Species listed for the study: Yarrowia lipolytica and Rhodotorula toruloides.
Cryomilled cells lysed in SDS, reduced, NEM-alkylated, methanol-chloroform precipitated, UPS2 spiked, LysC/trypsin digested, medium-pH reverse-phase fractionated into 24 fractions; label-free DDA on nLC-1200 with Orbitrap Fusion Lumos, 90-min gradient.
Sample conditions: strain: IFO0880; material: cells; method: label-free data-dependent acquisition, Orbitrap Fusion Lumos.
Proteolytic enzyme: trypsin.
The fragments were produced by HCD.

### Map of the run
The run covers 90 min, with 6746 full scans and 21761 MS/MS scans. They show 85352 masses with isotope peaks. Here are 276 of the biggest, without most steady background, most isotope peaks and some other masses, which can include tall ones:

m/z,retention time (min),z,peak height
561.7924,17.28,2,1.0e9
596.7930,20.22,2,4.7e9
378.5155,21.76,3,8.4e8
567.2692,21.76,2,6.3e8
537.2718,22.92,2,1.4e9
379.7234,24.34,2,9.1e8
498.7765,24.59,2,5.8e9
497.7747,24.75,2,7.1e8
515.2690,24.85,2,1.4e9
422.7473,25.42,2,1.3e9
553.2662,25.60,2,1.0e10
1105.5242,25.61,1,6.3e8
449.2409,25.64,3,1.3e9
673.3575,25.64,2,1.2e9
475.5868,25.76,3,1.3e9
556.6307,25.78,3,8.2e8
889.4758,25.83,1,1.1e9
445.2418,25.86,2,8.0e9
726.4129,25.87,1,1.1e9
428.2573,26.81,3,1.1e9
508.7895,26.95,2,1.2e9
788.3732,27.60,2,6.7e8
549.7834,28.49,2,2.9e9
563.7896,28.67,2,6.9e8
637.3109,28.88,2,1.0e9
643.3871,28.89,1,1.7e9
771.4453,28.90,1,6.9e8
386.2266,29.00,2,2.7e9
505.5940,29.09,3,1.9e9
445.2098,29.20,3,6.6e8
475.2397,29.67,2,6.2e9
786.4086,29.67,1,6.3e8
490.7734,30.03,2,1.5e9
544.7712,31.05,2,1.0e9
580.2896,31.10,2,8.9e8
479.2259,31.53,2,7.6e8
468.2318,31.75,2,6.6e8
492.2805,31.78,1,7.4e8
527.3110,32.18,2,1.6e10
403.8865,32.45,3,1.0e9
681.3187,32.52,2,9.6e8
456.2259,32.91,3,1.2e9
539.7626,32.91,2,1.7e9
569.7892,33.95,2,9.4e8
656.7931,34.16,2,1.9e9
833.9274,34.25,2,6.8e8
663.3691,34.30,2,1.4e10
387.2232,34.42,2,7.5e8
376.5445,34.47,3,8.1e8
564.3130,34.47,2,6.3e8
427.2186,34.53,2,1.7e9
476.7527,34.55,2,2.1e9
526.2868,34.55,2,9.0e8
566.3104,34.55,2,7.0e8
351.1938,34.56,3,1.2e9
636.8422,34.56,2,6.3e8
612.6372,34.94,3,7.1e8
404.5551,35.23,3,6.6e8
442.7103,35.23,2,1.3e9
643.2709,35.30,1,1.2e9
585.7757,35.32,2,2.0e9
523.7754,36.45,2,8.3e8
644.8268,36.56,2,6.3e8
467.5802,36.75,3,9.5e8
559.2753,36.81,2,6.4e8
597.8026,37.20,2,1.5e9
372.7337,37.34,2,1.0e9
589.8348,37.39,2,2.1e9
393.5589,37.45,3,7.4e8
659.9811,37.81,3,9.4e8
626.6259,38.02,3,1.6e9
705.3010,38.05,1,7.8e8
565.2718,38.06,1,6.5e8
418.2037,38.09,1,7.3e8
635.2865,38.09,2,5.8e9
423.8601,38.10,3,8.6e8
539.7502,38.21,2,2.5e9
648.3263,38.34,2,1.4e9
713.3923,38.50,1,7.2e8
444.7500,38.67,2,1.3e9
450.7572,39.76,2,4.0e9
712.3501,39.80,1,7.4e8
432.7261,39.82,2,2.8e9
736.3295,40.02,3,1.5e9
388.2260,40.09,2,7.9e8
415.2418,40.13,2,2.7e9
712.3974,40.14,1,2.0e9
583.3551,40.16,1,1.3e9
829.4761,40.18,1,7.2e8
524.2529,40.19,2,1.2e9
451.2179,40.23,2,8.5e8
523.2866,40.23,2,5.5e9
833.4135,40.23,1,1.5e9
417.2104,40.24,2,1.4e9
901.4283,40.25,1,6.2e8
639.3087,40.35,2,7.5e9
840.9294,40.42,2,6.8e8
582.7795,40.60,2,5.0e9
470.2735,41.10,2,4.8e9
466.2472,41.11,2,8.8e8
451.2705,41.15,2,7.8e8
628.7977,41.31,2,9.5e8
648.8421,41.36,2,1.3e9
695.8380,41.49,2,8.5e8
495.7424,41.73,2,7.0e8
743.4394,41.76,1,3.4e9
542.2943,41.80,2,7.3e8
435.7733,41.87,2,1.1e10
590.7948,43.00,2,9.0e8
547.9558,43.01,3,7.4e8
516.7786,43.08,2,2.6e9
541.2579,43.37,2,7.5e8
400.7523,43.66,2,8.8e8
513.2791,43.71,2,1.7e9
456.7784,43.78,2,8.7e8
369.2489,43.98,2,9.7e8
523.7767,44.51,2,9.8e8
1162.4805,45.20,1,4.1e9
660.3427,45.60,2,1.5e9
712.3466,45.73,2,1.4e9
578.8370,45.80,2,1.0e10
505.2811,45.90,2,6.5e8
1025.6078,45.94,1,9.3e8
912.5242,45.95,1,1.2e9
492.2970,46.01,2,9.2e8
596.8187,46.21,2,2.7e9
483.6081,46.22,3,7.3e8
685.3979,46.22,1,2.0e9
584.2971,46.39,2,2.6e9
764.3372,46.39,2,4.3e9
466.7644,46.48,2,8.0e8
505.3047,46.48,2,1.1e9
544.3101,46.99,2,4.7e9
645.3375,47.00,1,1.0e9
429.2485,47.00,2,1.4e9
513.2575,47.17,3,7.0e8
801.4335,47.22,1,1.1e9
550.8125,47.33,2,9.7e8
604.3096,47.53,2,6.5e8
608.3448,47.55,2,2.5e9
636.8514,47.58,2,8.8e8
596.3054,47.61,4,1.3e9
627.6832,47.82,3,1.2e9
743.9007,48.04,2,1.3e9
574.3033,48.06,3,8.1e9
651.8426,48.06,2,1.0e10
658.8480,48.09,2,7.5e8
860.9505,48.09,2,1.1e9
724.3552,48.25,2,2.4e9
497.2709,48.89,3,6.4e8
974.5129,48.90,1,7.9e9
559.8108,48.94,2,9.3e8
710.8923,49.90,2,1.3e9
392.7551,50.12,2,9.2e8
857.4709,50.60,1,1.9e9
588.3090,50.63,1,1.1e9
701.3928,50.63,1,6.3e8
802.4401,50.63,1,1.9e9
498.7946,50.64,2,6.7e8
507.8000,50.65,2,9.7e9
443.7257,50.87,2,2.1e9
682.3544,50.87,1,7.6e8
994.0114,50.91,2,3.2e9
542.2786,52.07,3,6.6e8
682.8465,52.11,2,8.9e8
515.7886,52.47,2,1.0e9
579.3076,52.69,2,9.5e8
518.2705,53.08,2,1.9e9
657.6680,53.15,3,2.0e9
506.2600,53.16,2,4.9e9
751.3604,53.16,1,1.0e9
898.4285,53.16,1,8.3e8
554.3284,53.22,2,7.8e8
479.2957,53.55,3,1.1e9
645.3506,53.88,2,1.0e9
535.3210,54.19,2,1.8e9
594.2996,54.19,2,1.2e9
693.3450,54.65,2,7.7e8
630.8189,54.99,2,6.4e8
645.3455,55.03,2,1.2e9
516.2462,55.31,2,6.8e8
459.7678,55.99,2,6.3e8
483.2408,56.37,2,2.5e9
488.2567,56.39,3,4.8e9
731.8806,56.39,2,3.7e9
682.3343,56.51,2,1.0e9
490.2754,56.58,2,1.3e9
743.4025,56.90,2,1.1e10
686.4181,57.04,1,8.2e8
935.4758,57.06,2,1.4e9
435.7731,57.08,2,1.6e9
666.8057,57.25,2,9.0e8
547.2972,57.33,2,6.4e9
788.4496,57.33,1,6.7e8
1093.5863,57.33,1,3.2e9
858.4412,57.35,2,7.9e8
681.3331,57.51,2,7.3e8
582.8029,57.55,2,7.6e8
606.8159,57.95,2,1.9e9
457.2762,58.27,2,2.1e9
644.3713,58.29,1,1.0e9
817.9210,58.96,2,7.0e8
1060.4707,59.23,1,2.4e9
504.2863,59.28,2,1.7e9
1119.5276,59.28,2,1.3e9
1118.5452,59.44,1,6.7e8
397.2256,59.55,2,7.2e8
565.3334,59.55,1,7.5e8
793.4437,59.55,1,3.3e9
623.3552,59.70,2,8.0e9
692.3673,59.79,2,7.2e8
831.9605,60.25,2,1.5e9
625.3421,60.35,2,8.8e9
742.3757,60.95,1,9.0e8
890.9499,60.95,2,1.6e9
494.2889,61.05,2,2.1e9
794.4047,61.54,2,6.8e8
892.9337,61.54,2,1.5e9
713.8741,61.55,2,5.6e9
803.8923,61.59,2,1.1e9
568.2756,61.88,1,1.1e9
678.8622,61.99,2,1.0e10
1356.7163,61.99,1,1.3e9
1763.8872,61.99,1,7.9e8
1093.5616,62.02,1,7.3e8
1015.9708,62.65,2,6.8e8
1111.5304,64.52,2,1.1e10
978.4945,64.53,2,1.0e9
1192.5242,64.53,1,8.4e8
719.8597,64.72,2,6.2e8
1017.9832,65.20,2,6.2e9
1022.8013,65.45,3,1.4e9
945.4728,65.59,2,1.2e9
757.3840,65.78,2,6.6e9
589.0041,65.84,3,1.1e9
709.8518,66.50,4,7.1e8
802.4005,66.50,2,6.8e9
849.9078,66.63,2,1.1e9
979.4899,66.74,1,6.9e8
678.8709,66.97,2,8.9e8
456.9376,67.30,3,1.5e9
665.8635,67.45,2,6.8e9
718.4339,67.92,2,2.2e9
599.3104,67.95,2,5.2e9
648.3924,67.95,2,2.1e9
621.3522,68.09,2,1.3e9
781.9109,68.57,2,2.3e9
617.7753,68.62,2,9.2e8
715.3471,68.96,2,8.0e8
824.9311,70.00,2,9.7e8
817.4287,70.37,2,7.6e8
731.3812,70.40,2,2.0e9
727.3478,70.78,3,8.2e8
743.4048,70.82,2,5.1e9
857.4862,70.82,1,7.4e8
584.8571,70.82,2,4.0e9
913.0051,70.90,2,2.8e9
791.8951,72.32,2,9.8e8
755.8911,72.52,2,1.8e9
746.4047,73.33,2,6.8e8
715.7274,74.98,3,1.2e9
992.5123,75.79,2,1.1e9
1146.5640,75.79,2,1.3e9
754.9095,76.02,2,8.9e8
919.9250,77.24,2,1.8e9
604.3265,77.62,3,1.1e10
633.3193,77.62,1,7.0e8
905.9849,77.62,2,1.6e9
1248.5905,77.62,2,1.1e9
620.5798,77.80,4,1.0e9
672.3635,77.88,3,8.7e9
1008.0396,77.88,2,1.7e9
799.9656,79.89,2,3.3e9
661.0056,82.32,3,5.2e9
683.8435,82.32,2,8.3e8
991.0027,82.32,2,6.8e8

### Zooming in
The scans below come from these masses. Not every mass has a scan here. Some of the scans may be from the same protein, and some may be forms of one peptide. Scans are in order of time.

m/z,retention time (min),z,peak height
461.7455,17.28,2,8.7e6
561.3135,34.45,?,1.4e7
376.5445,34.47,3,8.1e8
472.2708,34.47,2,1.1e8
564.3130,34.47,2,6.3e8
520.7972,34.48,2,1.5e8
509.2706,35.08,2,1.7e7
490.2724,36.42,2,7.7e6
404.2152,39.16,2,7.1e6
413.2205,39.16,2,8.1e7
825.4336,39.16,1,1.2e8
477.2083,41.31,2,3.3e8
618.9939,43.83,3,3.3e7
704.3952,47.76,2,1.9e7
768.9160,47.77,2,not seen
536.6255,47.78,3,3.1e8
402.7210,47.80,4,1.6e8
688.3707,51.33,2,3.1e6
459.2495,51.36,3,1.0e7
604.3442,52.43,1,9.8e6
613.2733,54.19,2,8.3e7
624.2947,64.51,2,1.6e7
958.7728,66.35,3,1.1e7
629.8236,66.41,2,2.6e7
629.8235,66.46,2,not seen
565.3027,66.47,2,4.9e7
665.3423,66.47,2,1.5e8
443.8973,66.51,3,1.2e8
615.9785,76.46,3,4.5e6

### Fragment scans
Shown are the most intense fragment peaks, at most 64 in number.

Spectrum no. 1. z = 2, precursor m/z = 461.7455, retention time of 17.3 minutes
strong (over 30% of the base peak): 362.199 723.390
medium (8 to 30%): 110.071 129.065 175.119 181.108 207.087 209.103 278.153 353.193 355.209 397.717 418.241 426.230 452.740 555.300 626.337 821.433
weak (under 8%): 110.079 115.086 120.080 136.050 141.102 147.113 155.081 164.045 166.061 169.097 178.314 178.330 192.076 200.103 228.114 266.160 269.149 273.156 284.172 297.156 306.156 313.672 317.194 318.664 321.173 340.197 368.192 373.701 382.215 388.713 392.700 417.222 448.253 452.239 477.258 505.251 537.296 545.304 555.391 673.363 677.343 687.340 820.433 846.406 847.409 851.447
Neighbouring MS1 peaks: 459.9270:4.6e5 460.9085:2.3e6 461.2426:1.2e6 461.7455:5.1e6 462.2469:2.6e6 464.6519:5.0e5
Assignment: AGAPAHTAAR - 0.99
Source protein: 3,4-dihydroxy-2-butanone 4-phosphate synthase (FGENESH: predicted gene_9.352, A0A0K3CL10)
Interpreted peaks: 175.119 y1; 317.194 y3; 418.241 y4; 555.300 y5; 278.153 y5++; 626.337 y6; 313.672 y6++; 723.390 y7; 362.199 y7++; 397.717 y8++; 851.447 y9; 426.230 y9++; 129.065 b2; 200.103 b3; 297.156 b4; 368.192 b5; 505.251 b6; 677.343 b8; 269.149 y5-H2O++; 353.193 y7-H2O++; 388.713 y8-H2O++; 417.222 y9-H2O++; 340.197 a5; 477.258 a6; 452.740 precursor-H2O++; 141.102 int AP-CO; 169.097 int AP; 181.108 int AH-CO; 209.103 int AH; 306.156 int PAH; 110.071 Imm-H

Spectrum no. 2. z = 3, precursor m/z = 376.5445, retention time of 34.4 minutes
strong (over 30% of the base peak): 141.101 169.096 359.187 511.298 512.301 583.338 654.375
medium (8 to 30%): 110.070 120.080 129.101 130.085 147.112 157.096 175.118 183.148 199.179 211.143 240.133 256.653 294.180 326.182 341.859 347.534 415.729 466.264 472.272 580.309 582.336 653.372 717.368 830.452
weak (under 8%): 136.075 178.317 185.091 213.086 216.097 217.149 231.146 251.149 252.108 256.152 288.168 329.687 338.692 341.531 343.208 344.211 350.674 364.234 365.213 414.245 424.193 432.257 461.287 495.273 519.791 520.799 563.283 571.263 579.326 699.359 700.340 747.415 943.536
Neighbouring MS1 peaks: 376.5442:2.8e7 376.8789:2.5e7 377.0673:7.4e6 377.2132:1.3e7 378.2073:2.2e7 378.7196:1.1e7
Assignment: SPLIHNTAFK - 0.99
Source protein: Pentafunctional AROM polypeptide (FGENESH: predicted gene_5.443, A0A0K3CEP5)
Interpreted peaks: 147.112 y1; 294.180 y2; 466.264 y4; 580.309 y5; 717.368 y6; 359.187 y6++; 830.452 y7; 415.729 y7++; 943.536 y8; 472.272 y8++; 520.799 y9++; 347.534 y9+++; 185.091 b2; 129.101 y1-H2O; 130.085 y1-NH3; 563.283 y5-NH3; 699.359 y6-H2O; 700.340 y6-NH3; 350.674 y6-NH3++; 157.096 a2; 364.234 int LIH; 424.193 int HNTA; 461.287 int PLIH; 110.070 Imm-H; 120.080 Imm-F

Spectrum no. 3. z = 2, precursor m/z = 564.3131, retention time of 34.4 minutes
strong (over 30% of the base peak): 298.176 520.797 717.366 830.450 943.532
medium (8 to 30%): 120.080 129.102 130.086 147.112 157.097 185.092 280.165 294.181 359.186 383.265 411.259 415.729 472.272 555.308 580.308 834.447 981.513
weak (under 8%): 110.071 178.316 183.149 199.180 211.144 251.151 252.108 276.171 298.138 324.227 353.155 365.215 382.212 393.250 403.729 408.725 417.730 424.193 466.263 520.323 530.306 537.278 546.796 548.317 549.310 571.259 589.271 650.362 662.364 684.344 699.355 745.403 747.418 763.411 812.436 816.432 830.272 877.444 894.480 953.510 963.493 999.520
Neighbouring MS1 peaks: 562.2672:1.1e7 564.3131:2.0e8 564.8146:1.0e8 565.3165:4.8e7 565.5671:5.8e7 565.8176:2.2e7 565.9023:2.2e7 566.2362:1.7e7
The same neutral mass as scan 2, at another charge and at about the same time. The peaks in common include that scan's y5, y6, y6++, y7, y7++, y8, y8++ and y9++.
Assignment: SPLIHNTAFK - 0.99
Source protein: Pentafunctional AROM polypeptide (FGENESH: predicted gene_5.443, A0A0K3CEP5)
Interpreted peaks: 147.112 y1; 294.181 y2; 365.215 y3; 466.263 y4; 580.308 y5; 717.366 y6; 359.186 y6++; 830.450 y7; 415.729 y7++; 943.532 y8; 472.272 y8++; 520.797 y9++; 185.092 b2; 298.176 b3; 411.259 b4; 548.317 b5; 662.364 b6; 763.411 b7; 382.212 b7++; 834.447 b8; 417.730 b8++; 981.513 b9; 129.102 y1-H2O; 130.086 y1-NH3; 276.171 y2-H2O; 699.355 y6-H2O; 812.436 y7-H2O; 280.165 b3-H2O; 393.250 b4-H2O; 530.306 b5-H2O; 745.403 b7-H2O; 816.432 b8-H2O; 408.725 b8-H2O++; 157.097 a2; 383.265 a4; 520.323 a5; 555.308 precursor-H2O++; 183.149 int PL-CO; 211.144 int PL; 251.151 int IH; 252.108 int HN; 324.227 int PLI; 353.155 int HNT; 424.193 int HNTA; 110.071 Imm-H; 120.080 Imm-F

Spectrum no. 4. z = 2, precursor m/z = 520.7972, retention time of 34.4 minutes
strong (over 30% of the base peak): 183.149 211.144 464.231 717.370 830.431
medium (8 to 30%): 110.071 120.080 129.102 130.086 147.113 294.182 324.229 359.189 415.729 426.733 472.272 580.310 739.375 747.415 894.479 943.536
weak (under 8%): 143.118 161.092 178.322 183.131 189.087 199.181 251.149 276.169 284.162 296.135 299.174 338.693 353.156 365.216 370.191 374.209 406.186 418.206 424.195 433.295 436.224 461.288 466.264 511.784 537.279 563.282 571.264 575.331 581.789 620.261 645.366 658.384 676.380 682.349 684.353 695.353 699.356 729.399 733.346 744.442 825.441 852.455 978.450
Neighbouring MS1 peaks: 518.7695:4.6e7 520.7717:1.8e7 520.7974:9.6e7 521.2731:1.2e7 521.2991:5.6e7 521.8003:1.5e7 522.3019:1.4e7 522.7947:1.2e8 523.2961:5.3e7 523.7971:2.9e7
Compared with scan 3, the neutral mass is about 87.03 Da lighter. The two peak together, so the shorter may have broken off the longer in the ion source. Shared peaks include that scan's y3, y4, y5, y6, y6++, y7++, y8 and y8++. Shifted by that mass: scan 3's b3 to 211.144 (b2 here), b4 to 324.229 (b3 here), b5 to 461.288 (b4 here), b6 to 575.331 (b5 here), b7 to 676.380 (b6 here).
Assignment: PLIHNTAFK - 0.99
Source protein: Pentafunctional AROM polypeptide (FGENESH: predicted gene_5.443, A0A0K3CEP5)
Interpreted peaks: 147.113 y1; 294.182 y2; 365.216 y3; 466.264 y4; 580.310 y5; 717.370 y6; 359.189 y6++; 415.729 y7++; 943.536 y8; 472.272 y8++; 211.144 b2; 324.229 b3; 461.288 b4; 575.331 b5; 676.380 b6; 338.693 b6++; 747.415 b7; 374.209 b7++; 894.479 b8; 129.102 y1-H2O; 130.086 y1-NH3; 276.169 y2-H2O; 563.282 y5-NH3; 699.356 y6-H2O; 729.399 b7-H2O; 183.149 a2; 433.295 a4; 251.149 int IH; 353.156 int HNT; 424.195 int HNTA; 110.071 Imm-H; 120.080 Imm-F

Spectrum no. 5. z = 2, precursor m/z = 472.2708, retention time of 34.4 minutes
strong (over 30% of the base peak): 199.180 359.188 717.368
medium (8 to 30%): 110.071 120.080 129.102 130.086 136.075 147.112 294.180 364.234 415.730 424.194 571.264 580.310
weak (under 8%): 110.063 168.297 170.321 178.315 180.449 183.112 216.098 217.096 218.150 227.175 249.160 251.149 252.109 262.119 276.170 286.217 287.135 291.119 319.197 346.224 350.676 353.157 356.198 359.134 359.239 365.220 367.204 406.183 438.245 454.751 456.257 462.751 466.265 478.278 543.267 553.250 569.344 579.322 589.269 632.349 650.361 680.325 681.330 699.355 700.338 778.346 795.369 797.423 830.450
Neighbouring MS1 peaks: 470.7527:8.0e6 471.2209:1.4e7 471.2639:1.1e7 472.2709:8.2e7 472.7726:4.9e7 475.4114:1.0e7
Relative to scan 4, the neutral mass is about 97.05 Da lighter. The two peak together, so the shorter may have broken off the longer in the ion source. Recurring here: scan 4's y1, y2, y3, y4, y5, y6, y6++ and y7++. Moved by the same mass: scan 4's b3 to 227.175 (b2 here), b4 to 364.234 (b3 here), b5 to 478.278 (b4 here), b6 to 579.322 (b5 here), b7 to 650.361 (b6 here).
Assignment: LIHNTAFK - 0.99
Source protein: Pentafunctional AROM polypeptide (FGENESH: predicted gene_5.443, A0A0K3CEP5)
Interpreted peaks: 147.112 y1; 294.180 y2; 365.220 y3; 466.265 y4; 580.310 y5; 717.368 y6; 359.188 y6++; 830.450 y7; 415.730 y7++; 227.175 b2; 364.234 b3; 478.278 b4; 579.322 b5; 650.361 b6; 797.423 b7; 129.102 y1-H2O; 130.086 y1-NH3; 276.170 y2-H2O; 699.355 y6-H2O; 700.338 y6-NH3; 350.676 y6-NH3++; 346.224 b3-H2O; 632.349 b6-H2O; 199.180 a2; 216.098 int NT; 251.149 int IH; 252.109 int HN; 287.135 int NTA; 353.157 int HNT; 424.194 int HNTA; 110.071 Imm-H; 120.080 Imm-F

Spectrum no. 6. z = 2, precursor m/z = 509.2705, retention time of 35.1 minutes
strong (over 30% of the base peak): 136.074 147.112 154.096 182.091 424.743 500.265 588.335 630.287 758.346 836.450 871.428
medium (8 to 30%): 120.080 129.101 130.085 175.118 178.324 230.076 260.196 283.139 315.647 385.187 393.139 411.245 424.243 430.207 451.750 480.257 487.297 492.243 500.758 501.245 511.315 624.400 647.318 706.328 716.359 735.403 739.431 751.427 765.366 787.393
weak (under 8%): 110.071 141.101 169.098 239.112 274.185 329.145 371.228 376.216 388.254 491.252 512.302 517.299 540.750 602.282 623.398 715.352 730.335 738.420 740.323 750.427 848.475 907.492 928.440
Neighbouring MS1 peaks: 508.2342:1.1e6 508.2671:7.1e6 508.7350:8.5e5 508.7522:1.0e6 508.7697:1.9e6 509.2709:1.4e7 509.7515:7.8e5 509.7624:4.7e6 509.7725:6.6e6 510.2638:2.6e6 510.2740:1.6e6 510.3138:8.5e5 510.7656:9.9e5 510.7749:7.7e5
Assignment: no peptide assigned

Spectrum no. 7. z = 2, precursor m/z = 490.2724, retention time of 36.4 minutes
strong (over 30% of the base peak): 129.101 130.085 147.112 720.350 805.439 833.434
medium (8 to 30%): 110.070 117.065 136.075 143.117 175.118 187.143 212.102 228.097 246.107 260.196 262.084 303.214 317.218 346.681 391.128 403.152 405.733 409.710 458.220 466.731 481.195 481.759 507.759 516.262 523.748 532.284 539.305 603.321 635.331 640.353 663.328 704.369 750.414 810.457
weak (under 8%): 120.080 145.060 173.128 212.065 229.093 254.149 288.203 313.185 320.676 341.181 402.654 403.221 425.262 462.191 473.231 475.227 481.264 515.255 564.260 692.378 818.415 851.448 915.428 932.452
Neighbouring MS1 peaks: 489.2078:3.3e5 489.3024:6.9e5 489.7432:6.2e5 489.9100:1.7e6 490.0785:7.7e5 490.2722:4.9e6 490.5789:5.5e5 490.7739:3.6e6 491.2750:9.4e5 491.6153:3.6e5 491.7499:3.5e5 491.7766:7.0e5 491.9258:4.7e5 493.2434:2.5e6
Assignment: MREFVGIK - 0.95
Source protein: Pentafunctional AROM polypeptide (FGENESH: predicted gene_5.443, A0A0K3CEP5)
Interpreted peaks: 147.112 y1; 260.196 y2; 317.218 y3; 564.260 b4; 663.328 b5; 720.350 b6; 833.434 b7; 129.101 y1-H2O; 130.085 y1-NH3; 635.331 a5; 805.439 a7; 481.264 precursor-H2O++; 481.759 precursor-NH3++; 532.284 int REFV; 120.080 Imm-F

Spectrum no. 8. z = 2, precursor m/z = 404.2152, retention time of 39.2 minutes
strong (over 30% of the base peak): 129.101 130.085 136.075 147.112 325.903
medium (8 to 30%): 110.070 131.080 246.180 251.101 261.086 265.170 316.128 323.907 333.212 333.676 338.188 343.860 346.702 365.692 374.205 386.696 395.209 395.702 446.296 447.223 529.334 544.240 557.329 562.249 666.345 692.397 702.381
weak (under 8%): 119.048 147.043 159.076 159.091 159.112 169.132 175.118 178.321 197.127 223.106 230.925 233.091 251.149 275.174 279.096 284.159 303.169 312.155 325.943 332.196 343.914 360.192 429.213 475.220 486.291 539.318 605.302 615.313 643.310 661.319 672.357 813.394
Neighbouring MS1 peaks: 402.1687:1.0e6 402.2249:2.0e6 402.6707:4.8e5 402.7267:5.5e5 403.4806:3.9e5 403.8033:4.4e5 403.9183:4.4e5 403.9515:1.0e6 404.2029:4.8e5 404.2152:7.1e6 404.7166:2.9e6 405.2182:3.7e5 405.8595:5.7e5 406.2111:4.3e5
Assignment: DYT[-18.0106]LSVK - 0.90
Source protein: BY PROTMAP: gi|472583183|gb|EMS20837.1| mitochondrial import receptor subunit TOM40 [Rhodosporidium toruloides NP11] gi|647397407|emb|CDR40390.1| RHTO0S05e02762g1_1 [Rhodosporidium toruloides] (FGENESH: predicted gene_6.424, A0A0K3CK86)
Interpreted peaks: 147.112 y1; 246.180 y2; 333.212 y3; 446.296 y4; 529.334 y5; 265.170 y5++; 692.397 y6; 346.702 y6++; 279.096 b2; 475.220 b4; 562.249 b5; 661.319 b6; 129.101 y1-H2O; 130.085 y1-NH3; 338.188 y6-NH3++; 261.086 b2-H2O; 544.240 b5-H2O; 643.310 b6-H2O; 251.101 a2; 447.223 a4; 395.209 precursor-H2O++; 395.702 precursor-NH3++; 169.132 int T[-18.0106]L-CO; 197.127 int T[-18.0106]L; 284.159 int T[-18.0106]LS; 360.192 int YT[-18.0106]L; 136.075 Imm-Y

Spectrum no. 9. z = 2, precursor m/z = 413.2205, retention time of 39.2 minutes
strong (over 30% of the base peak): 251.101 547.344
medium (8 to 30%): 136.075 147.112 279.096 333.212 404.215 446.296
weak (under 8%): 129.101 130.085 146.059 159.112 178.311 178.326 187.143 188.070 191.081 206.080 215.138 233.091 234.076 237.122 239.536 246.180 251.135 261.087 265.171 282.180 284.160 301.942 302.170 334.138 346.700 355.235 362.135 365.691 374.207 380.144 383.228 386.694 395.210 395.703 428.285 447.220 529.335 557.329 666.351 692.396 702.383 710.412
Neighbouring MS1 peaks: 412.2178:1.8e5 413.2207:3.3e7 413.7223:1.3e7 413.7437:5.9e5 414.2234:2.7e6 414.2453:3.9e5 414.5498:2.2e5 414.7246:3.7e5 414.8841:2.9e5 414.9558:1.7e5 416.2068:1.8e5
Compared with scan 8, the neutral mass is about 18.01 Da heavier. The peaks in common include scan 8's b2, y1, y2, y3 and y4. Shifted by that mass: scan 8's y5 to 547.344, y6 to 710.412.
Assignment: DYTLSVK - 0.99
Source protein: BY PROTMAP: gi|472583183|gb|EMS20837.1| mitochondrial import receptor subunit TOM40 [Rhodosporidium toruloides NP11] gi|647397407|emb|CDR40390.1| RHTO0S05e02762g1_1 [Rhodosporidium toruloides] (FGENESH: predicted gene_6.424, A0A0K3CK86)
Interpreted peaks: 147.112 y1; 246.180 y2; 333.212 y3; 446.296 y4; 547.344 y5; 710.412 y6; 279.096 b2; 380.144 b3; 129.101 y1-H2O; 130.085 y1-NH3; 428.285 y4-H2O; 215.138 y4-NH3++; 529.335 y5-H2O; 265.171 y5-H2O++; 692.396 y6-H2O; 346.700 y6-H2O++; 261.087 b2-H2O; 362.135 b3-H2O; 251.101 a2; 404.215 precursor-H2O++; 284.160 int TLS-H2O; 302.170 int TLS; 136.075 Imm-Y

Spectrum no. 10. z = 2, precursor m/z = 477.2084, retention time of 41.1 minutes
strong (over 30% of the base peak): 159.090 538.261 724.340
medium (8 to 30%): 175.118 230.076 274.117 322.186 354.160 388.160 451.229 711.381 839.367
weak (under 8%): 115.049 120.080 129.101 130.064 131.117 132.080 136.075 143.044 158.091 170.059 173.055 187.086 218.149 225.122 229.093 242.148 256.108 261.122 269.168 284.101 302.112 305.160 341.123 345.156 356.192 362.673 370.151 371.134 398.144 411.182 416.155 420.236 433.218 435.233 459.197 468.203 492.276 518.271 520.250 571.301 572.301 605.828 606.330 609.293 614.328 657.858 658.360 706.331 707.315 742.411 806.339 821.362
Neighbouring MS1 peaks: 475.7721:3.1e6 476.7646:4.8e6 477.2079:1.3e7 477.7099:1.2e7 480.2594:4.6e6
Assignment: GGDWSEFR - 0.99
Source protein: Pentafunctional AROM polypeptide (FGENESH: predicted gene_5.443, A0A0K3CEP5)
Interpreted peaks: 175.118 y1; 322.186 y2; 451.229 y3; 538.261 y4; 724.340 y5; 362.673 y5++; 839.367 y6; 115.049 b2; 230.076 b3; 416.155 b4; 158.091 y1-NH3; 305.160 y2-NH3; 433.218 y3-H2O; 520.250 y4-H2O; 261.122 y4-NH3++; 706.331 y5-H2O; 707.315 y5-NH3; 354.160 y5-NH3++; 821.362 y6-H2O; 411.182 y6-H2O++; 398.144 b4-H2O; 388.160 a4; 468.203 precursor-H2O++; 173.055 int GD; 256.108 int WS-H2O; 274.117 int WS; 302.112 int DW; 120.080 Imm-F; 159.090 Imm-W

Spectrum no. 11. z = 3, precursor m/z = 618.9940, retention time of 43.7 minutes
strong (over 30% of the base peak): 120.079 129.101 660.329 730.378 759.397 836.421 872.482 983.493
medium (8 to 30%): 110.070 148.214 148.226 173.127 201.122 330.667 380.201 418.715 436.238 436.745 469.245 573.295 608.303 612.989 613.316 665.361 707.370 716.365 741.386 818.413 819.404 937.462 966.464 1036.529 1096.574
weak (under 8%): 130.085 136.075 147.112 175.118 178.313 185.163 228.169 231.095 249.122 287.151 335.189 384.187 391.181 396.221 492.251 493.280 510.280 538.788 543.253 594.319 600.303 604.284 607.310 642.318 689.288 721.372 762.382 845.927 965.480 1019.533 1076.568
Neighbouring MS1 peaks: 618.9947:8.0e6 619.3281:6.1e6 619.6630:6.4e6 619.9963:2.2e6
Assignment: [-17.0265]-QGVKPTANGFIVSHTSTK - 0.99
Source protein: Pentafunctional AROM polypeptide (FGENESH: predicted gene_5.443, A0A0K3CEP5)
Interpreted peaks: 147.112 y1; 335.189 y3; 436.238 y4; 573.295 y5; 287.151 y5++; 660.329 y6; 330.667 y6++; 759.397 y7; 380.201 y7++; 872.482 y8; 436.745 y8++; 1019.533 y9; 510.280 y9++; 1076.568 y10; 538.788 y10++; 730.378 y14++; 396.221 b4; 493.280 b5; 594.319 b6; 665.361 b7; 836.421 b9; 418.715 b9++; 983.493 b10; 492.251 b10++; 1096.574 b11; 129.101 y1-H2O; 130.085 y1-NH3; 642.318 y6-H2O; 741.386 y7-H2O; 721.372 y14-H2O++; 762.382 b8-NH3; 818.413 b9-H2O; 819.404 b9-NH3; 965.480 b10-H2O; 966.464 b10-NH3; 845.927 b17-H2O++; 612.989 precursor-H2O+++; 613.316 precursor-NH3+++; 228.169 int VK; 384.187 int PTAN; 110.070 Imm-H; 120.079 Imm-F

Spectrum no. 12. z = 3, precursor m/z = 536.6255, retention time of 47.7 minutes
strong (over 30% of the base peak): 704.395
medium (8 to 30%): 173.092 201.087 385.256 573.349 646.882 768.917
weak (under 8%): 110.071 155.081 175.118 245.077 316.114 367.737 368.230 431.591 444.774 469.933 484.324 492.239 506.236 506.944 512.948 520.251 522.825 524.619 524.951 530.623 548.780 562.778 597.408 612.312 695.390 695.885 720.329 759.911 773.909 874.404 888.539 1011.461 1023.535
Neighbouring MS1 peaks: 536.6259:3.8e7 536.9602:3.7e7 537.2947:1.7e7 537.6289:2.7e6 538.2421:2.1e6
Assignment: AEDFTRPGHLVPLR - 0.99
Source protein: 3,4-dihydroxy-2-butanone 4-phosphate synthase (FGENESH: predicted gene_9.352, A0A0K3CL10)
Interpreted peaks: 175.118 y1; 385.256 y3; 484.324 y4; 597.408 y5; 367.737 y6++; 888.539 y8; 444.774 y8++; 522.825 y9++; 573.349 y10++; 646.882 y11++; 431.591 y11+++; 704.395 y12++; 469.933 y12+++; 768.917 y13++; 512.948 y13+++; 201.087 b2; 316.114 b3; 720.329 b6; 874.404 b8; 1011.461 b9; 506.236 b9++; 562.778 b10++; 612.312 b11++; 368.230 y3-NH3; 695.390 y12-H2O++; 695.885 y12-NH3++; 759.911 y13-H2O++; 173.092 a2; 530.623 precursor-H2O+++; 155.081 int PG; 245.077 int ED; 520.251 int DFTR; 110.071 Imm-H

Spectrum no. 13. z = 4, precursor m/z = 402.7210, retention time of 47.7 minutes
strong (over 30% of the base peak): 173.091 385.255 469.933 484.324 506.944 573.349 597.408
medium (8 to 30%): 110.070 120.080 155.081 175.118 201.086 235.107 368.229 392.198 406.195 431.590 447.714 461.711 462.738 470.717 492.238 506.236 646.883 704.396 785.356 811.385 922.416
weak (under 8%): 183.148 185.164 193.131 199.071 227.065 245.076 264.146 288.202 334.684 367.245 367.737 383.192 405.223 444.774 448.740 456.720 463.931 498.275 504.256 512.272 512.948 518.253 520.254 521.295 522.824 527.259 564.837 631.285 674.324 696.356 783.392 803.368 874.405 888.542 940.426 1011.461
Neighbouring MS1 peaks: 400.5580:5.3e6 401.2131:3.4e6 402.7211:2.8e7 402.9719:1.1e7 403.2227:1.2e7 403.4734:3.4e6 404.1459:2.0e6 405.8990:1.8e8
The same neutral mass as scan 12, in a different charge state and at about the same time. Shared peaks include scan 12's y8++, y9++, y10++, y11++, y11+++, y12++, y12+++ and y13+++.
Assignment: AEDFTRPGHLVPLR - 0.99
Source protein: 3,4-dihydroxy-2-butanone 4-phosphate synthase (FGENESH: predicted gene_9.352, A0A0K3CL10)
Interpreted peaks: 175.118 y1; 288.202 y2; 385.255 y3; 193.131 y3++; 484.324 y4; 597.408 y5; 367.737 y6++; 888.542 y8; 444.774 y8++; 522.824 y9++; 573.349 y10++; 646.883 y11++; 431.590 y11+++; 704.396 y12++; 469.933 y12+++; 512.948 y13+++; 201.086 b2; 874.405 b8; 1011.461 b9; 506.236 b9++; 367.245 y3-H2O; 368.229 y3-NH3; 564.837 y10-NH3++; 173.091 a2; 155.081 int PG; 227.065 int ED-H2O; 245.076 int ED; 405.223 int FTR; 520.254 int DFTR; 110.070 Imm-H; 120.080 Imm-F

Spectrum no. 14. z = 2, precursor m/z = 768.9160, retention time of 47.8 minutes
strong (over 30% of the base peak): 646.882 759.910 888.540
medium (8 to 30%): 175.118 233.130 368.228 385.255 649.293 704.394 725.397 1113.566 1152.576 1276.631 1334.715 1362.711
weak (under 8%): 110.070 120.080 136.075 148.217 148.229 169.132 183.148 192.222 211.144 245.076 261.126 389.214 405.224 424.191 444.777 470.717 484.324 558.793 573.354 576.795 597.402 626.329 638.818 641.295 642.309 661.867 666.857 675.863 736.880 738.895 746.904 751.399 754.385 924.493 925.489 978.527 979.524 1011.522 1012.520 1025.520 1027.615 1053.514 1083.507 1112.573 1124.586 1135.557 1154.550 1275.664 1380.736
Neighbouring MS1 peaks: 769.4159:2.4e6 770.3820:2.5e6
Relative to scan 12, the neutral mass is about 71.04 Da lighter. Shared peaks include scan 12's y3, y4, y5, y8, y8++, y10++, y11++ and y12++. Shifted by that mass, divided by the ion's charge: that scan's b3 to 245.076 (b2 here), b6 to 649.293 (b5 here), b9++ to 470.717 (b8++ here), b11++ to 576.795 (b10++ here).
Assignment: EDFTRPGHLVPLR - 0.99
Source protein: 3,4-dihydroxy-2-butanone 4-phosphate synthase (FGENESH: predicted gene_9.352, A0A0K3CL10)
Interpreted peaks: 175.118 y1; 385.255 y3; 484.324 y4; 597.402 y5; 888.540 y8; 444.777 y8++; 573.354 y10++; 646.882 y11++; 704.394 y12++; 245.076 b2; 649.293 b5; 470.717 b8++; 1053.514 b9; 1152.576 b10; 576.795 b10++; 1362.711 b12; 368.228 y3-NH3; 1027.615 y9-NH3; 1135.557 b10-NH3; 1025.520 a9; 1124.586 a10; 1334.715 a12; 759.910 precursor-H2O++; 183.148 int PL-CO; 211.144 int PL; 405.224 int FTR; 110.070 Imm-H; 120.080 Imm-F

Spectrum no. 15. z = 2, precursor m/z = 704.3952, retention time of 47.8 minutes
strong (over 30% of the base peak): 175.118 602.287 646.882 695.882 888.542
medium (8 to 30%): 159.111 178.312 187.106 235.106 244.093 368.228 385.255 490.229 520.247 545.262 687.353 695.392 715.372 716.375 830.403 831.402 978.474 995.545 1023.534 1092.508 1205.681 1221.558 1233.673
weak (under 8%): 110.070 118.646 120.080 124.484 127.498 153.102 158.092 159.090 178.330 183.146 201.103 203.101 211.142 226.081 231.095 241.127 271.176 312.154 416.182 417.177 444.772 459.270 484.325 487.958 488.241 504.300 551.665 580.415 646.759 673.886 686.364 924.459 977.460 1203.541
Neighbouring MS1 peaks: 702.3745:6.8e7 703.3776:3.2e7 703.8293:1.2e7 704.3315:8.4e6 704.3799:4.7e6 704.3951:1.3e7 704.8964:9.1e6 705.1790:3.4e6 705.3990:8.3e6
Against scan 14, this peptide measures about 129.04 Da lighter. Recurring here: scan 14's y1, y3, y4, y8, y8++ and y11++. Shifted by that mass: that scan's b5 to 520.247 (b4 here), b9 to 924.459 (b8 here), b10 to 1023.534 (b9 here), b12 to 1233.673 (b11 here).
Assignment: DFTRPGHLVPLR - 0.75; another sequence or form - 0.25
Source protein: 3,4-dihydroxy-2-butanone 4-phosphate synthase (FGENESH: predicted gene_9.352, A0A0K3CL10), if the peptide is right
Interpreted peaks: 175.118 y1; 385.255 y3; 484.325 y4; 888.542 y8; 444.772 y8++; 646.882 y11++; 520.247 b4; 924.459 b8; 1023.534 b9; 1233.673 b11; 158.092 y1-NH3; 271.176 y2-NH3; 368.228 y3-NH3; 235.106 a2; 995.545 a9; 1205.681 a11; 695.392 precursor-H2O++; 695.882 precursor-NH3++; 211.142 int PL; 110.070 Imm-H; 120.080 Imm-F

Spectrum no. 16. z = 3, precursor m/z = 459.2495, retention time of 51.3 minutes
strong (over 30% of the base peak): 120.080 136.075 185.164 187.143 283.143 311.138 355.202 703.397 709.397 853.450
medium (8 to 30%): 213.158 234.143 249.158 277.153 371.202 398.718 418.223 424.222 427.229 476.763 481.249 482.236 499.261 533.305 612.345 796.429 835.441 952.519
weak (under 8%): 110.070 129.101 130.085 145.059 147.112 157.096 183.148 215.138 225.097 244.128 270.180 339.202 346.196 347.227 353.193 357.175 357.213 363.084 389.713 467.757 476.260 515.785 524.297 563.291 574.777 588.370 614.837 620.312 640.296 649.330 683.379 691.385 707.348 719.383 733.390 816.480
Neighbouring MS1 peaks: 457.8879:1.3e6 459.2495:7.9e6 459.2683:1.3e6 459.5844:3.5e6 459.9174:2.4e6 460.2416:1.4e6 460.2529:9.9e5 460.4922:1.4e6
Assignment: FYLVGSPIQHSK - 0.99
Source protein: Pentafunctional AROM polypeptide (FGENESH: predicted gene_5.443, A0A0K3CEP5)
Interpreted peaks: 147.112 y1; 234.143 y2; 371.202 y3; 499.261 y4; 612.345 y5; 709.397 y6; 355.202 y6++; 796.429 y7; 398.718 y7++; 853.450 y8; 427.229 y8++; 952.519 y9; 476.763 y9++; 533.305 y10++; 614.837 y11++; 311.138 b2; 424.222 b3; 129.101 y1-H2O; 130.085 y1-NH3; 353.193 y3-H2O; 481.249 y4-H2O; 482.236 y4-NH3; 691.385 y6-H2O; 346.196 y6-H2O++; 389.713 y7-H2O++; 835.441 y8-H2O; 418.223 y8-H2O++; 467.757 y9-H2O++; 524.297 y10-H2O++; 649.330 b6-H2O; 563.291 b10-NH3++; 283.143 a2; 145.059 int GS; 157.096 int VG; 185.164 int LV-CO; 213.158 int LV; 225.097 int HS; 244.128 int VGS; 249.158 int YL-CO; 270.180 int LVG; 277.153 int YL; 339.202 int PIQ; 357.213 int LVGS; 476.260 int PIQH; 110.070 Imm-H; 120.080 Imm-F; 136.075 Imm-Y

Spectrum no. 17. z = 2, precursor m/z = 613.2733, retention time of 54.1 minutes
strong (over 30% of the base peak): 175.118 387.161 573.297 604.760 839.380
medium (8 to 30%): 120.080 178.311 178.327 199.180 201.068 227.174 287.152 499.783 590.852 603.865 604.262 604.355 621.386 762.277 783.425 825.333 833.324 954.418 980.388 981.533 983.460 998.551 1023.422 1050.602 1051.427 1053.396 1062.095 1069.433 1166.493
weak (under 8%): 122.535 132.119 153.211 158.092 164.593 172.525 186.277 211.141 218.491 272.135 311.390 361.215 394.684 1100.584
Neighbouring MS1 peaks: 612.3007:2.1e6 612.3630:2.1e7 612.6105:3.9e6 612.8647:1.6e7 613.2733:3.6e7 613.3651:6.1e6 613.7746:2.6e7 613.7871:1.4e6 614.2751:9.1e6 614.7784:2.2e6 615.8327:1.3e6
Assignment: RDDC[+125.0477]FAFAR - 0.99
Source protein: 3,4-dihydroxy-2-butanone 4-phosphate synthase (FGENESH: predicted gene_9.352, A0A0K3CL10)
Interpreted peaks: 175.118 y1; 839.380 y6; 954.418 y7; 1069.433 y8; 272.135 b2; 387.161 b3; 762.277 b5; 833.324 b6; 980.388 b7; 1051.427 b8; 158.092 y1-NH3; 604.262 precursor-H2O++; 604.760 precursor-NH3++; 120.080 Imm-F
Looks chimeric with: ERPDDPDC[+125.0477]PLPDVSR, charge 3, m/z 612.61; its peaks: 361.215 y3; 573.297 y5; 825.333 b7; 1053.396 b8

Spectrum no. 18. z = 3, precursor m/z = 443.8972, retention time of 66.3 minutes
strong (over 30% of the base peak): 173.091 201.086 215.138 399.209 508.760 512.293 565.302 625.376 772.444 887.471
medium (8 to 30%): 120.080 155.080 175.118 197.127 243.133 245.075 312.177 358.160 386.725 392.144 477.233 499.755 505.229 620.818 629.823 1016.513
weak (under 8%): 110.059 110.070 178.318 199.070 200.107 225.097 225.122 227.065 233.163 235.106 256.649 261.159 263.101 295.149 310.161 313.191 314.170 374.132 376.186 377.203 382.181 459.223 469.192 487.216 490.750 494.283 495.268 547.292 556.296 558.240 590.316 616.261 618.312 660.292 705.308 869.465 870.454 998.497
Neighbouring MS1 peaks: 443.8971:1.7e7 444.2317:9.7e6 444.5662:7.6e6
Assignment: AELEDFLLSHR - 0.99
Source protein: Pentafunctional AROM polypeptide (FGENESH: predicted gene_5.443, A0A0K3CEP5)
Interpreted peaks: 175.118 y1; 312.177 y2; 399.209 y3; 200.107 y3++; 512.293 y4; 256.649 y4++; 625.376 y5; 313.191 y5++; 772.444 y6; 386.725 y6++; 887.471 y7; 1016.513 y8; 508.760 y8++; 565.302 y9++; 377.203 y9+++; 629.823 y10++; 201.086 b2; 314.170 b3; 558.240 b5; 705.308 b6; 295.149 y2-NH3; 382.181 y3-NH3; 494.283 y4-H2O; 495.268 y4-NH3; 869.465 y7-H2O; 998.497 y8-H2O; 499.755 y8-H2O++; 556.296 y9-H2O++; 620.818 y10-H2O++; 173.091 a2; 215.138 int EL-CO; 225.097 int SH; 225.122 int EL-H2O; 227.065 int ED-H2O; 233.163 int FL-CO; 235.106 int DF-CO; 243.133 int EL; 245.075 int ED; 261.159 int FL; 263.101 int DF; 358.160 int LED; 374.132 int EDF-H2O; 376.186 int DFL; 392.144 int EDF; 505.229 int LEDF; 110.070 Imm-H; 120.080 Imm-F

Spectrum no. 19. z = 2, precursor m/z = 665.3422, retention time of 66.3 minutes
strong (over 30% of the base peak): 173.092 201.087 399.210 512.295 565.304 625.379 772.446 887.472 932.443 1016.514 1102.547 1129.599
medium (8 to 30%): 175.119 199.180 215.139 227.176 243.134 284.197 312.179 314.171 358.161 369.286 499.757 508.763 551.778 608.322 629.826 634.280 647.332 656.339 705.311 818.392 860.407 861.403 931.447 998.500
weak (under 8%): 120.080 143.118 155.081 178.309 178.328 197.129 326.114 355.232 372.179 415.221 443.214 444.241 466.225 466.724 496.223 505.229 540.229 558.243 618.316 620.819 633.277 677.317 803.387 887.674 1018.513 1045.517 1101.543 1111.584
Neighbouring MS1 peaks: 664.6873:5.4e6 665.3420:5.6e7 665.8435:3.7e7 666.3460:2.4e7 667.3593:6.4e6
Same neutral mass as scan 18, at another charge and at about the same time. The peaks in common include scan 18's y4, y5, y6, y7, y8, y8++, y9++ and y10++.
Assignment: AELEDFLLSHR - 0.99
Source protein: Pentafunctional AROM polypeptide (FGENESH: predicted gene_5.443, A0A0K3CEP5)
Interpreted peaks: 175.119 y1; 312.179 y2; 399.210 y3; 512.295 y4; 625.379 y5; 772.446 y6; 887.472 y7; 444.241 y7++; 1016.514 y8; 508.763 y8++; 1129.599 y9; 565.304 y9++; 629.826 y10++; 201.087 b2; 314.171 b3; 443.214 b4; 558.243 b5; 705.311 b6; 818.392 b7; 1018.513 b9; 998.500 y8-H2O; 499.757 y8-H2O++; 1111.584 y9-H2O; 620.819 y10-H2O++; 540.229 b5-H2O; 173.092 a2; 415.221 a4; 677.317 a6; 656.339 precursor-H2O++; 199.180 int LL-CO; 215.139 int EL-CO; 227.176 int LL; 243.134 int EL; 358.161 int LED; 372.179 int ELE; 505.229 int LEDF; 120.080 Imm-F

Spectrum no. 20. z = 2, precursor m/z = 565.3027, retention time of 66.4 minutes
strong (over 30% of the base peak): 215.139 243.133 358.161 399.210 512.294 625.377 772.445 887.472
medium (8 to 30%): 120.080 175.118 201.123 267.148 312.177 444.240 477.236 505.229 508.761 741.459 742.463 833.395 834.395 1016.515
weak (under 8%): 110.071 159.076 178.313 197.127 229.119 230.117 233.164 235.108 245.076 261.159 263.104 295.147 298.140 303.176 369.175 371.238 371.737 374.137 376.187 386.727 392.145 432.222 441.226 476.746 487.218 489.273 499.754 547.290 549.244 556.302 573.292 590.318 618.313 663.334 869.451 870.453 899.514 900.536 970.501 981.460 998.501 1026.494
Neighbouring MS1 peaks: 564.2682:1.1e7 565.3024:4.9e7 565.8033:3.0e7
Compared with scan 18, this peptide measures about 200.08 Da lighter. Shared peaks include that scan's y3, y4, y5, y6, y6++, y7, y8 and y8++. Moved by the same mass: scan 18's b5 to 358.161 (b3 here), b6 to 505.229 (b4 here).
Assignment: LEDFLLSHR - 0.99
Source protein: Pentafunctional AROM polypeptide (FGENESH: predicted gene_5.443, A0A0K3CEP5)
Interpreted peaks: 175.118 y1; 312.177 y2; 399.210 y3; 512.294 y4; 625.377 y5; 772.445 y6; 386.727 y6++; 887.472 y7; 444.240 y7++; 1016.515 y8; 508.761 y8++; 243.133 b2; 358.161 b3; 505.229 b4; 618.313 b5; 870.453 y7-NH3; 998.501 y8-H2O; 499.754 y8-H2O++; 487.218 b4-H2O; 215.139 a2; 477.236 a4; 590.318 a5; 556.302 precursor-H2O++; 201.123 int LS; 233.164 int FL-CO; 235.108 int DF-CO; 245.076 int ED; 261.159 int FL; 263.104 int DF; 374.137 int EDF-H2O; 376.187 int DFL; 392.145 int EDF; 489.273 int DFLL; 110.071 Imm-H; 120.080 Imm-F

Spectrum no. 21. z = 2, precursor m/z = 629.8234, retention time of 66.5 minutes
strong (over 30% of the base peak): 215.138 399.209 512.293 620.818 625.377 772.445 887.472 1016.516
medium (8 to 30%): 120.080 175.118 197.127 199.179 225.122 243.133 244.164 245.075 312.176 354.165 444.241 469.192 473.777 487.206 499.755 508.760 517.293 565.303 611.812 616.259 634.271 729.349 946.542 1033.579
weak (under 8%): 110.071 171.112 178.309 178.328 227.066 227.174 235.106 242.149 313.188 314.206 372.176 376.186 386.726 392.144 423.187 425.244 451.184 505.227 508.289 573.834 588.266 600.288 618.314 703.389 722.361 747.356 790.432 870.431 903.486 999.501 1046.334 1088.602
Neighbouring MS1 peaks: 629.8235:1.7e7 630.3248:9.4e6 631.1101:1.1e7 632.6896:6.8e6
Against scan 18, the neutral mass is about 71.04 Da lighter. The peaks in common include that scan's y5, y5++, y6, y6++, y7, y8, y8++ and y9++. Moved by the same mass: that scan's b3 to 243.133 (b2 here), b5 to 487.206 (b4 here), b6 to 634.271 (b5 here).
Assignment: ELEDFLLSHR - 0.99
Source protein: Pentafunctional AROM polypeptide (FGENESH: predicted gene_5.443, A0A0K3CEP5)
Interpreted peaks: 175.118 y1; 312.176 y2; 399.209 y3; 512.293 y4; 625.377 y5; 313.188 y5++; 772.445 y6; 386.726 y6++; 887.472 y7; 444.241 y7++; 1016.516 y8; 508.760 y8++; 565.303 y9++; 243.133 b2; 372.176 b3; 487.206 b4; 634.271 b5; 747.356 b6; 499.755 y8-H2O++; 225.122 b2-H2O; 354.165 b3-H2O; 469.192 b4-H2O; 616.259 b5-H2O; 729.349 b6-H2O; 215.138 a2; 620.818 precursor-H2O++; 199.179 int LL-CO; 227.066 int ED-H2O; 227.174 int LL; 245.075 int ED; 314.206 int LLS; 376.186 int DFL; 392.144 int EDF; 505.227 int LEDF; 110.071 Imm-H; 120.080 Imm-F

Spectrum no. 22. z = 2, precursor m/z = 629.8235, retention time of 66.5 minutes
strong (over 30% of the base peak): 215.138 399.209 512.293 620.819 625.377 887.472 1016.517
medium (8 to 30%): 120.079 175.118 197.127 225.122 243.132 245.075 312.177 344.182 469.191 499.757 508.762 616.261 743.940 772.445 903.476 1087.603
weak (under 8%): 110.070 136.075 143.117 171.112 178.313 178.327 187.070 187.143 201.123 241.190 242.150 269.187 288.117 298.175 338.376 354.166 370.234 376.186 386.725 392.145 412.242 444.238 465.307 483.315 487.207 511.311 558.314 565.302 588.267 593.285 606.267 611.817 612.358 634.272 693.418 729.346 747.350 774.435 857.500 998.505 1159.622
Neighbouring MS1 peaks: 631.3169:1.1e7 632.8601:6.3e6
The same precursor as scan 21 and at about the same time. The peaks in common include that scan's y5, y6, y6++, y7, y7++, y8, y8++ and y9++.
Assignment: ELEDFLLSHR - 0.99
Source protein: Pentafunctional AROM polypeptide (FGENESH: predicted gene_5.443, A0A0K3CEP5)
Interpreted peaks: 175.118 y1; 312.177 y2; 399.209 y3; 512.293 y4; 625.377 y5; 772.445 y6; 386.725 y6++; 887.472 y7; 444.238 y7++; 1016.517 y8; 508.762 y8++; 565.302 y9++; 243.132 b2; 487.207 b4; 634.272 b5; 747.350 b6; 998.505 y8-H2O; 499.757 y8-H2O++; 225.122 b2-H2O; 354.166 b3-H2O; 469.191 b4-H2O; 616.261 b5-H2O; 729.346 b6-H2O; 215.138 a2; 344.182 a3; 620.819 precursor-H2O++; 201.123 int LS; 245.075 int ED; 376.186 int DFL; 392.145 int EDF; 110.070 Imm-H; 120.079 Imm-F

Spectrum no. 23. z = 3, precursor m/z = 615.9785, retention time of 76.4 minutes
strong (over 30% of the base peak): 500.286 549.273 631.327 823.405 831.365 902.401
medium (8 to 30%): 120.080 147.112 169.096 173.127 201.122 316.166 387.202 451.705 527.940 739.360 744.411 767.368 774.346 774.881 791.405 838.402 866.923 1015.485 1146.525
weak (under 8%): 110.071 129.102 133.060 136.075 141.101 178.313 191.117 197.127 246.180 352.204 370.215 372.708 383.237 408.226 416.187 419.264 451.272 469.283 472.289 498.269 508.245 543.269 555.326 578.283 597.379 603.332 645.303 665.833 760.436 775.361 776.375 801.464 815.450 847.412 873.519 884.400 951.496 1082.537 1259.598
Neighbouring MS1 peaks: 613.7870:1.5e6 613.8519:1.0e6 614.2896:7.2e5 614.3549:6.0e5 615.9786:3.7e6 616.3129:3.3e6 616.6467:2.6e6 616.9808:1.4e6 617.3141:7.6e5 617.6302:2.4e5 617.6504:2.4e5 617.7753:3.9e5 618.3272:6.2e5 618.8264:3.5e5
Assignment: LSPAFALMLAGEM[+15.9949]DHVK - 0.99
Source protein: BY PROTMAP: gi|472583183|gb|EMS20837.1| mitochondrial import receptor subunit TOM40 [Rhodosporidium toruloides NP11] gi|647397407|emb|CDR40390.1| RHTO0S05e02762g1_1 [Rhodosporidium toruloides] (FGENESH: predicted gene_6.424, A0A0K3CK86)
Interpreted peaks: 147.112 y1; 246.180 y2; 383.237 y3; 498.269 y4; 645.303 y5; 774.346 y6; 831.365 y7; 416.187 y7++; 902.401 y8; 451.705 y8++; 1015.485 y9; 508.245 y9++; 1146.525 y10; 1259.598 y11; 665.833 y12++; 739.360 y13++; 774.881 y14++; 823.405 y15++; 549.273 y15+++; 866.923 y16++; 578.283 y16+++; 201.122 b2; 129.102 y1-H2O; 767.368 y7-CH4SO; 838.402 y8-CH4SO; 884.400 y8-H2O; 791.405 y15-CH4SO++; 173.127 a2; 141.101 int PA-CO; 169.096 int PA; 316.166 int PAF; 387.202 int PAFA; 500.286 int PAFAL; 631.327 int PAFALM; 110.071 Imm-H; 120.080 Imm-F

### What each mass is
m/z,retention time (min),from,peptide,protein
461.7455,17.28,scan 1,AGAPAHTAAR,"3,4-dihydroxy-2-butanone 4-phosphate synthase (A0A0K3CL10)"
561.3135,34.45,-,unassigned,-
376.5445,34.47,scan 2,SPLIHNTAFK,Pentafunctional AROM polypeptide (A0A0K3CEP5)
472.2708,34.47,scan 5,LIHNTAFK,Pentafunctional AROM polypeptide (A0A0K3CEP5)
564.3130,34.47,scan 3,SPLIHNTAFK,Pentafunctional AROM polypeptide (A0A0K3CEP5)
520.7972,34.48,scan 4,PLIHNTAFK,Pentafunctional AROM polypeptide (A0A0K3CEP5)
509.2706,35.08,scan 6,unassigned,-
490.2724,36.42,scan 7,MREFVGIK,Pentafunctional AROM polypeptide (A0A0K3CEP5)
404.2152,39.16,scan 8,DYT[-18.0106]LSVK,BY PROTMAP: gi|472583183|gb|EMS20837.1| mitochondrial import receptor subunit TOM40 [Rhodosporidium toruloides NP11] gi|647397407|emb|CDR40390.1| RHTO0S05e02762g1_1 [Rhodosporidium toruloides] (A0A0K3CK86)
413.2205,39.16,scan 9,DYTLSVK,BY PROTMAP: gi|472583183|gb|EMS20837.1| mitochondrial import receptor subunit TOM40 [Rhodosporidium toruloides NP11] gi|647397407|emb|CDR40390.1| RHTO0S05e02762g1_1 [Rhodosporidium toruloides] (A0A0K3CK86)
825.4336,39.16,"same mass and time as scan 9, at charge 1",DYTLSVK,BY PROTMAP: gi|472583183|gb|EMS20837.1| mitochondrial import receptor subunit TOM40 [Rhodosporidium toruloides NP11] gi|647397407|emb|CDR40390.1| RHTO0S05e02762g1_1 [Rhodosporidium toruloides] (A0A0K3CK86)
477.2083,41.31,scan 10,GGDWSEFR,Pentafunctional AROM polypeptide (A0A0K3CEP5)
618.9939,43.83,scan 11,[-17.0265]-QGVKPTANGFIVSHTSTK,Pentafunctional AROM polypeptide (A0A0K3CEP5)
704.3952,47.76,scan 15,DFTRPGHLVPLR (uncertain),"3,4-dihydroxy-2-butanone 4-phosphate synthase (A0A0K3CL10), if the peptide is right"
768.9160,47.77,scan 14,EDFTRPGHLVPLR,"3,4-dihydroxy-2-butanone 4-phosphate synthase (A0A0K3CL10)"
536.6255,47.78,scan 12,AEDFTRPGHLVPLR,"3,4-dihydroxy-2-butanone 4-phosphate synthase (A0A0K3CL10)"
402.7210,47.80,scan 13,AEDFTRPGHLVPLR,"3,4-dihydroxy-2-butanone 4-phosphate synthase (A0A0K3CL10)"
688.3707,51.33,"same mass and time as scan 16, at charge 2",FYLVGSPIQHSK,Pentafunctional AROM polypeptide (A0A0K3CEP5)
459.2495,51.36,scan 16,FYLVGSPIQHSK,Pentafunctional AROM polypeptide (A0A0K3CEP5)
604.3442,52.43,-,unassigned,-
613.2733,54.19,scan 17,RDDC[+125.0477]FAFAR,"3,4-dihydroxy-2-butanone 4-phosphate synthase (A0A0K3CL10)"
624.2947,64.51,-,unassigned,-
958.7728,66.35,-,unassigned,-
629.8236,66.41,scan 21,ELEDFLLSHR,Pentafunctional AROM polypeptide (A0A0K3CEP5)
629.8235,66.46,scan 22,ELEDFLLSHR,Pentafunctional AROM polypeptide (A0A0K3CEP5)
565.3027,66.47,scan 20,LEDFLLSHR,Pentafunctional AROM polypeptide (A0A0K3CEP5)
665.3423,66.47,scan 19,AELEDFLLSHR,Pentafunctional AROM polypeptide (A0A0K3CEP5)
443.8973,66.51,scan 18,AELEDFLLSHR,Pentafunctional AROM polypeptide (A0A0K3CEP5)
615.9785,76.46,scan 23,LSPAFALMLAGEM[+15.9949]DHVK,BY PROTMAP: gi|472583183|gb|EMS20837.1| mitochondrial import receptor subunit TOM40 [Rhodosporidium toruloides NP11] gi|647397407|emb|CDR40390.1| RHTO0S05e02762g1_1 [Rhodosporidium toruloides] (A0A0K3CK86)

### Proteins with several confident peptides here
- Scans 1, 12, 13, 14 and 17: 4 peptides of 3,4-dihydroxy-2-butanone 4-phosphate synthase (FGENESH: predicted gene_9.352, A0A0K3CL10). These scans cover residues 13-22, 170-183 and 230-238 of its 259 residues. Scan 15 may belong here too.
- Scans 2, 3, 4, 5, 7, 10, 11, 16, 18, 19, 20, 21 and 22: 10 peptides of Pentafunctional AROM polypeptide (FGENESH: predicted gene_5.443, A0A0K3CEP5). These scans cover residues 95-105, 945-952, 1057-1074, 1220-1227 and 1347-1368 of its 1635 residues.
- Scans 8, 9 and 23: 2 peptides of BY PROTMAP: gi|472583183|gb|EMS20837.1| mitochondrial import receptor subunit TOM40 [Rhodosporidium toruloides NP11] gi|647397407|emb|CDR40390.1| RHTO0S05e02762g1_1 [Rhodosporidium toruloides] (FGENESH: predicted gene_6.424, A0A0K3CK86). These scans cover residues 176-182 and 325-341 of its 376 residues.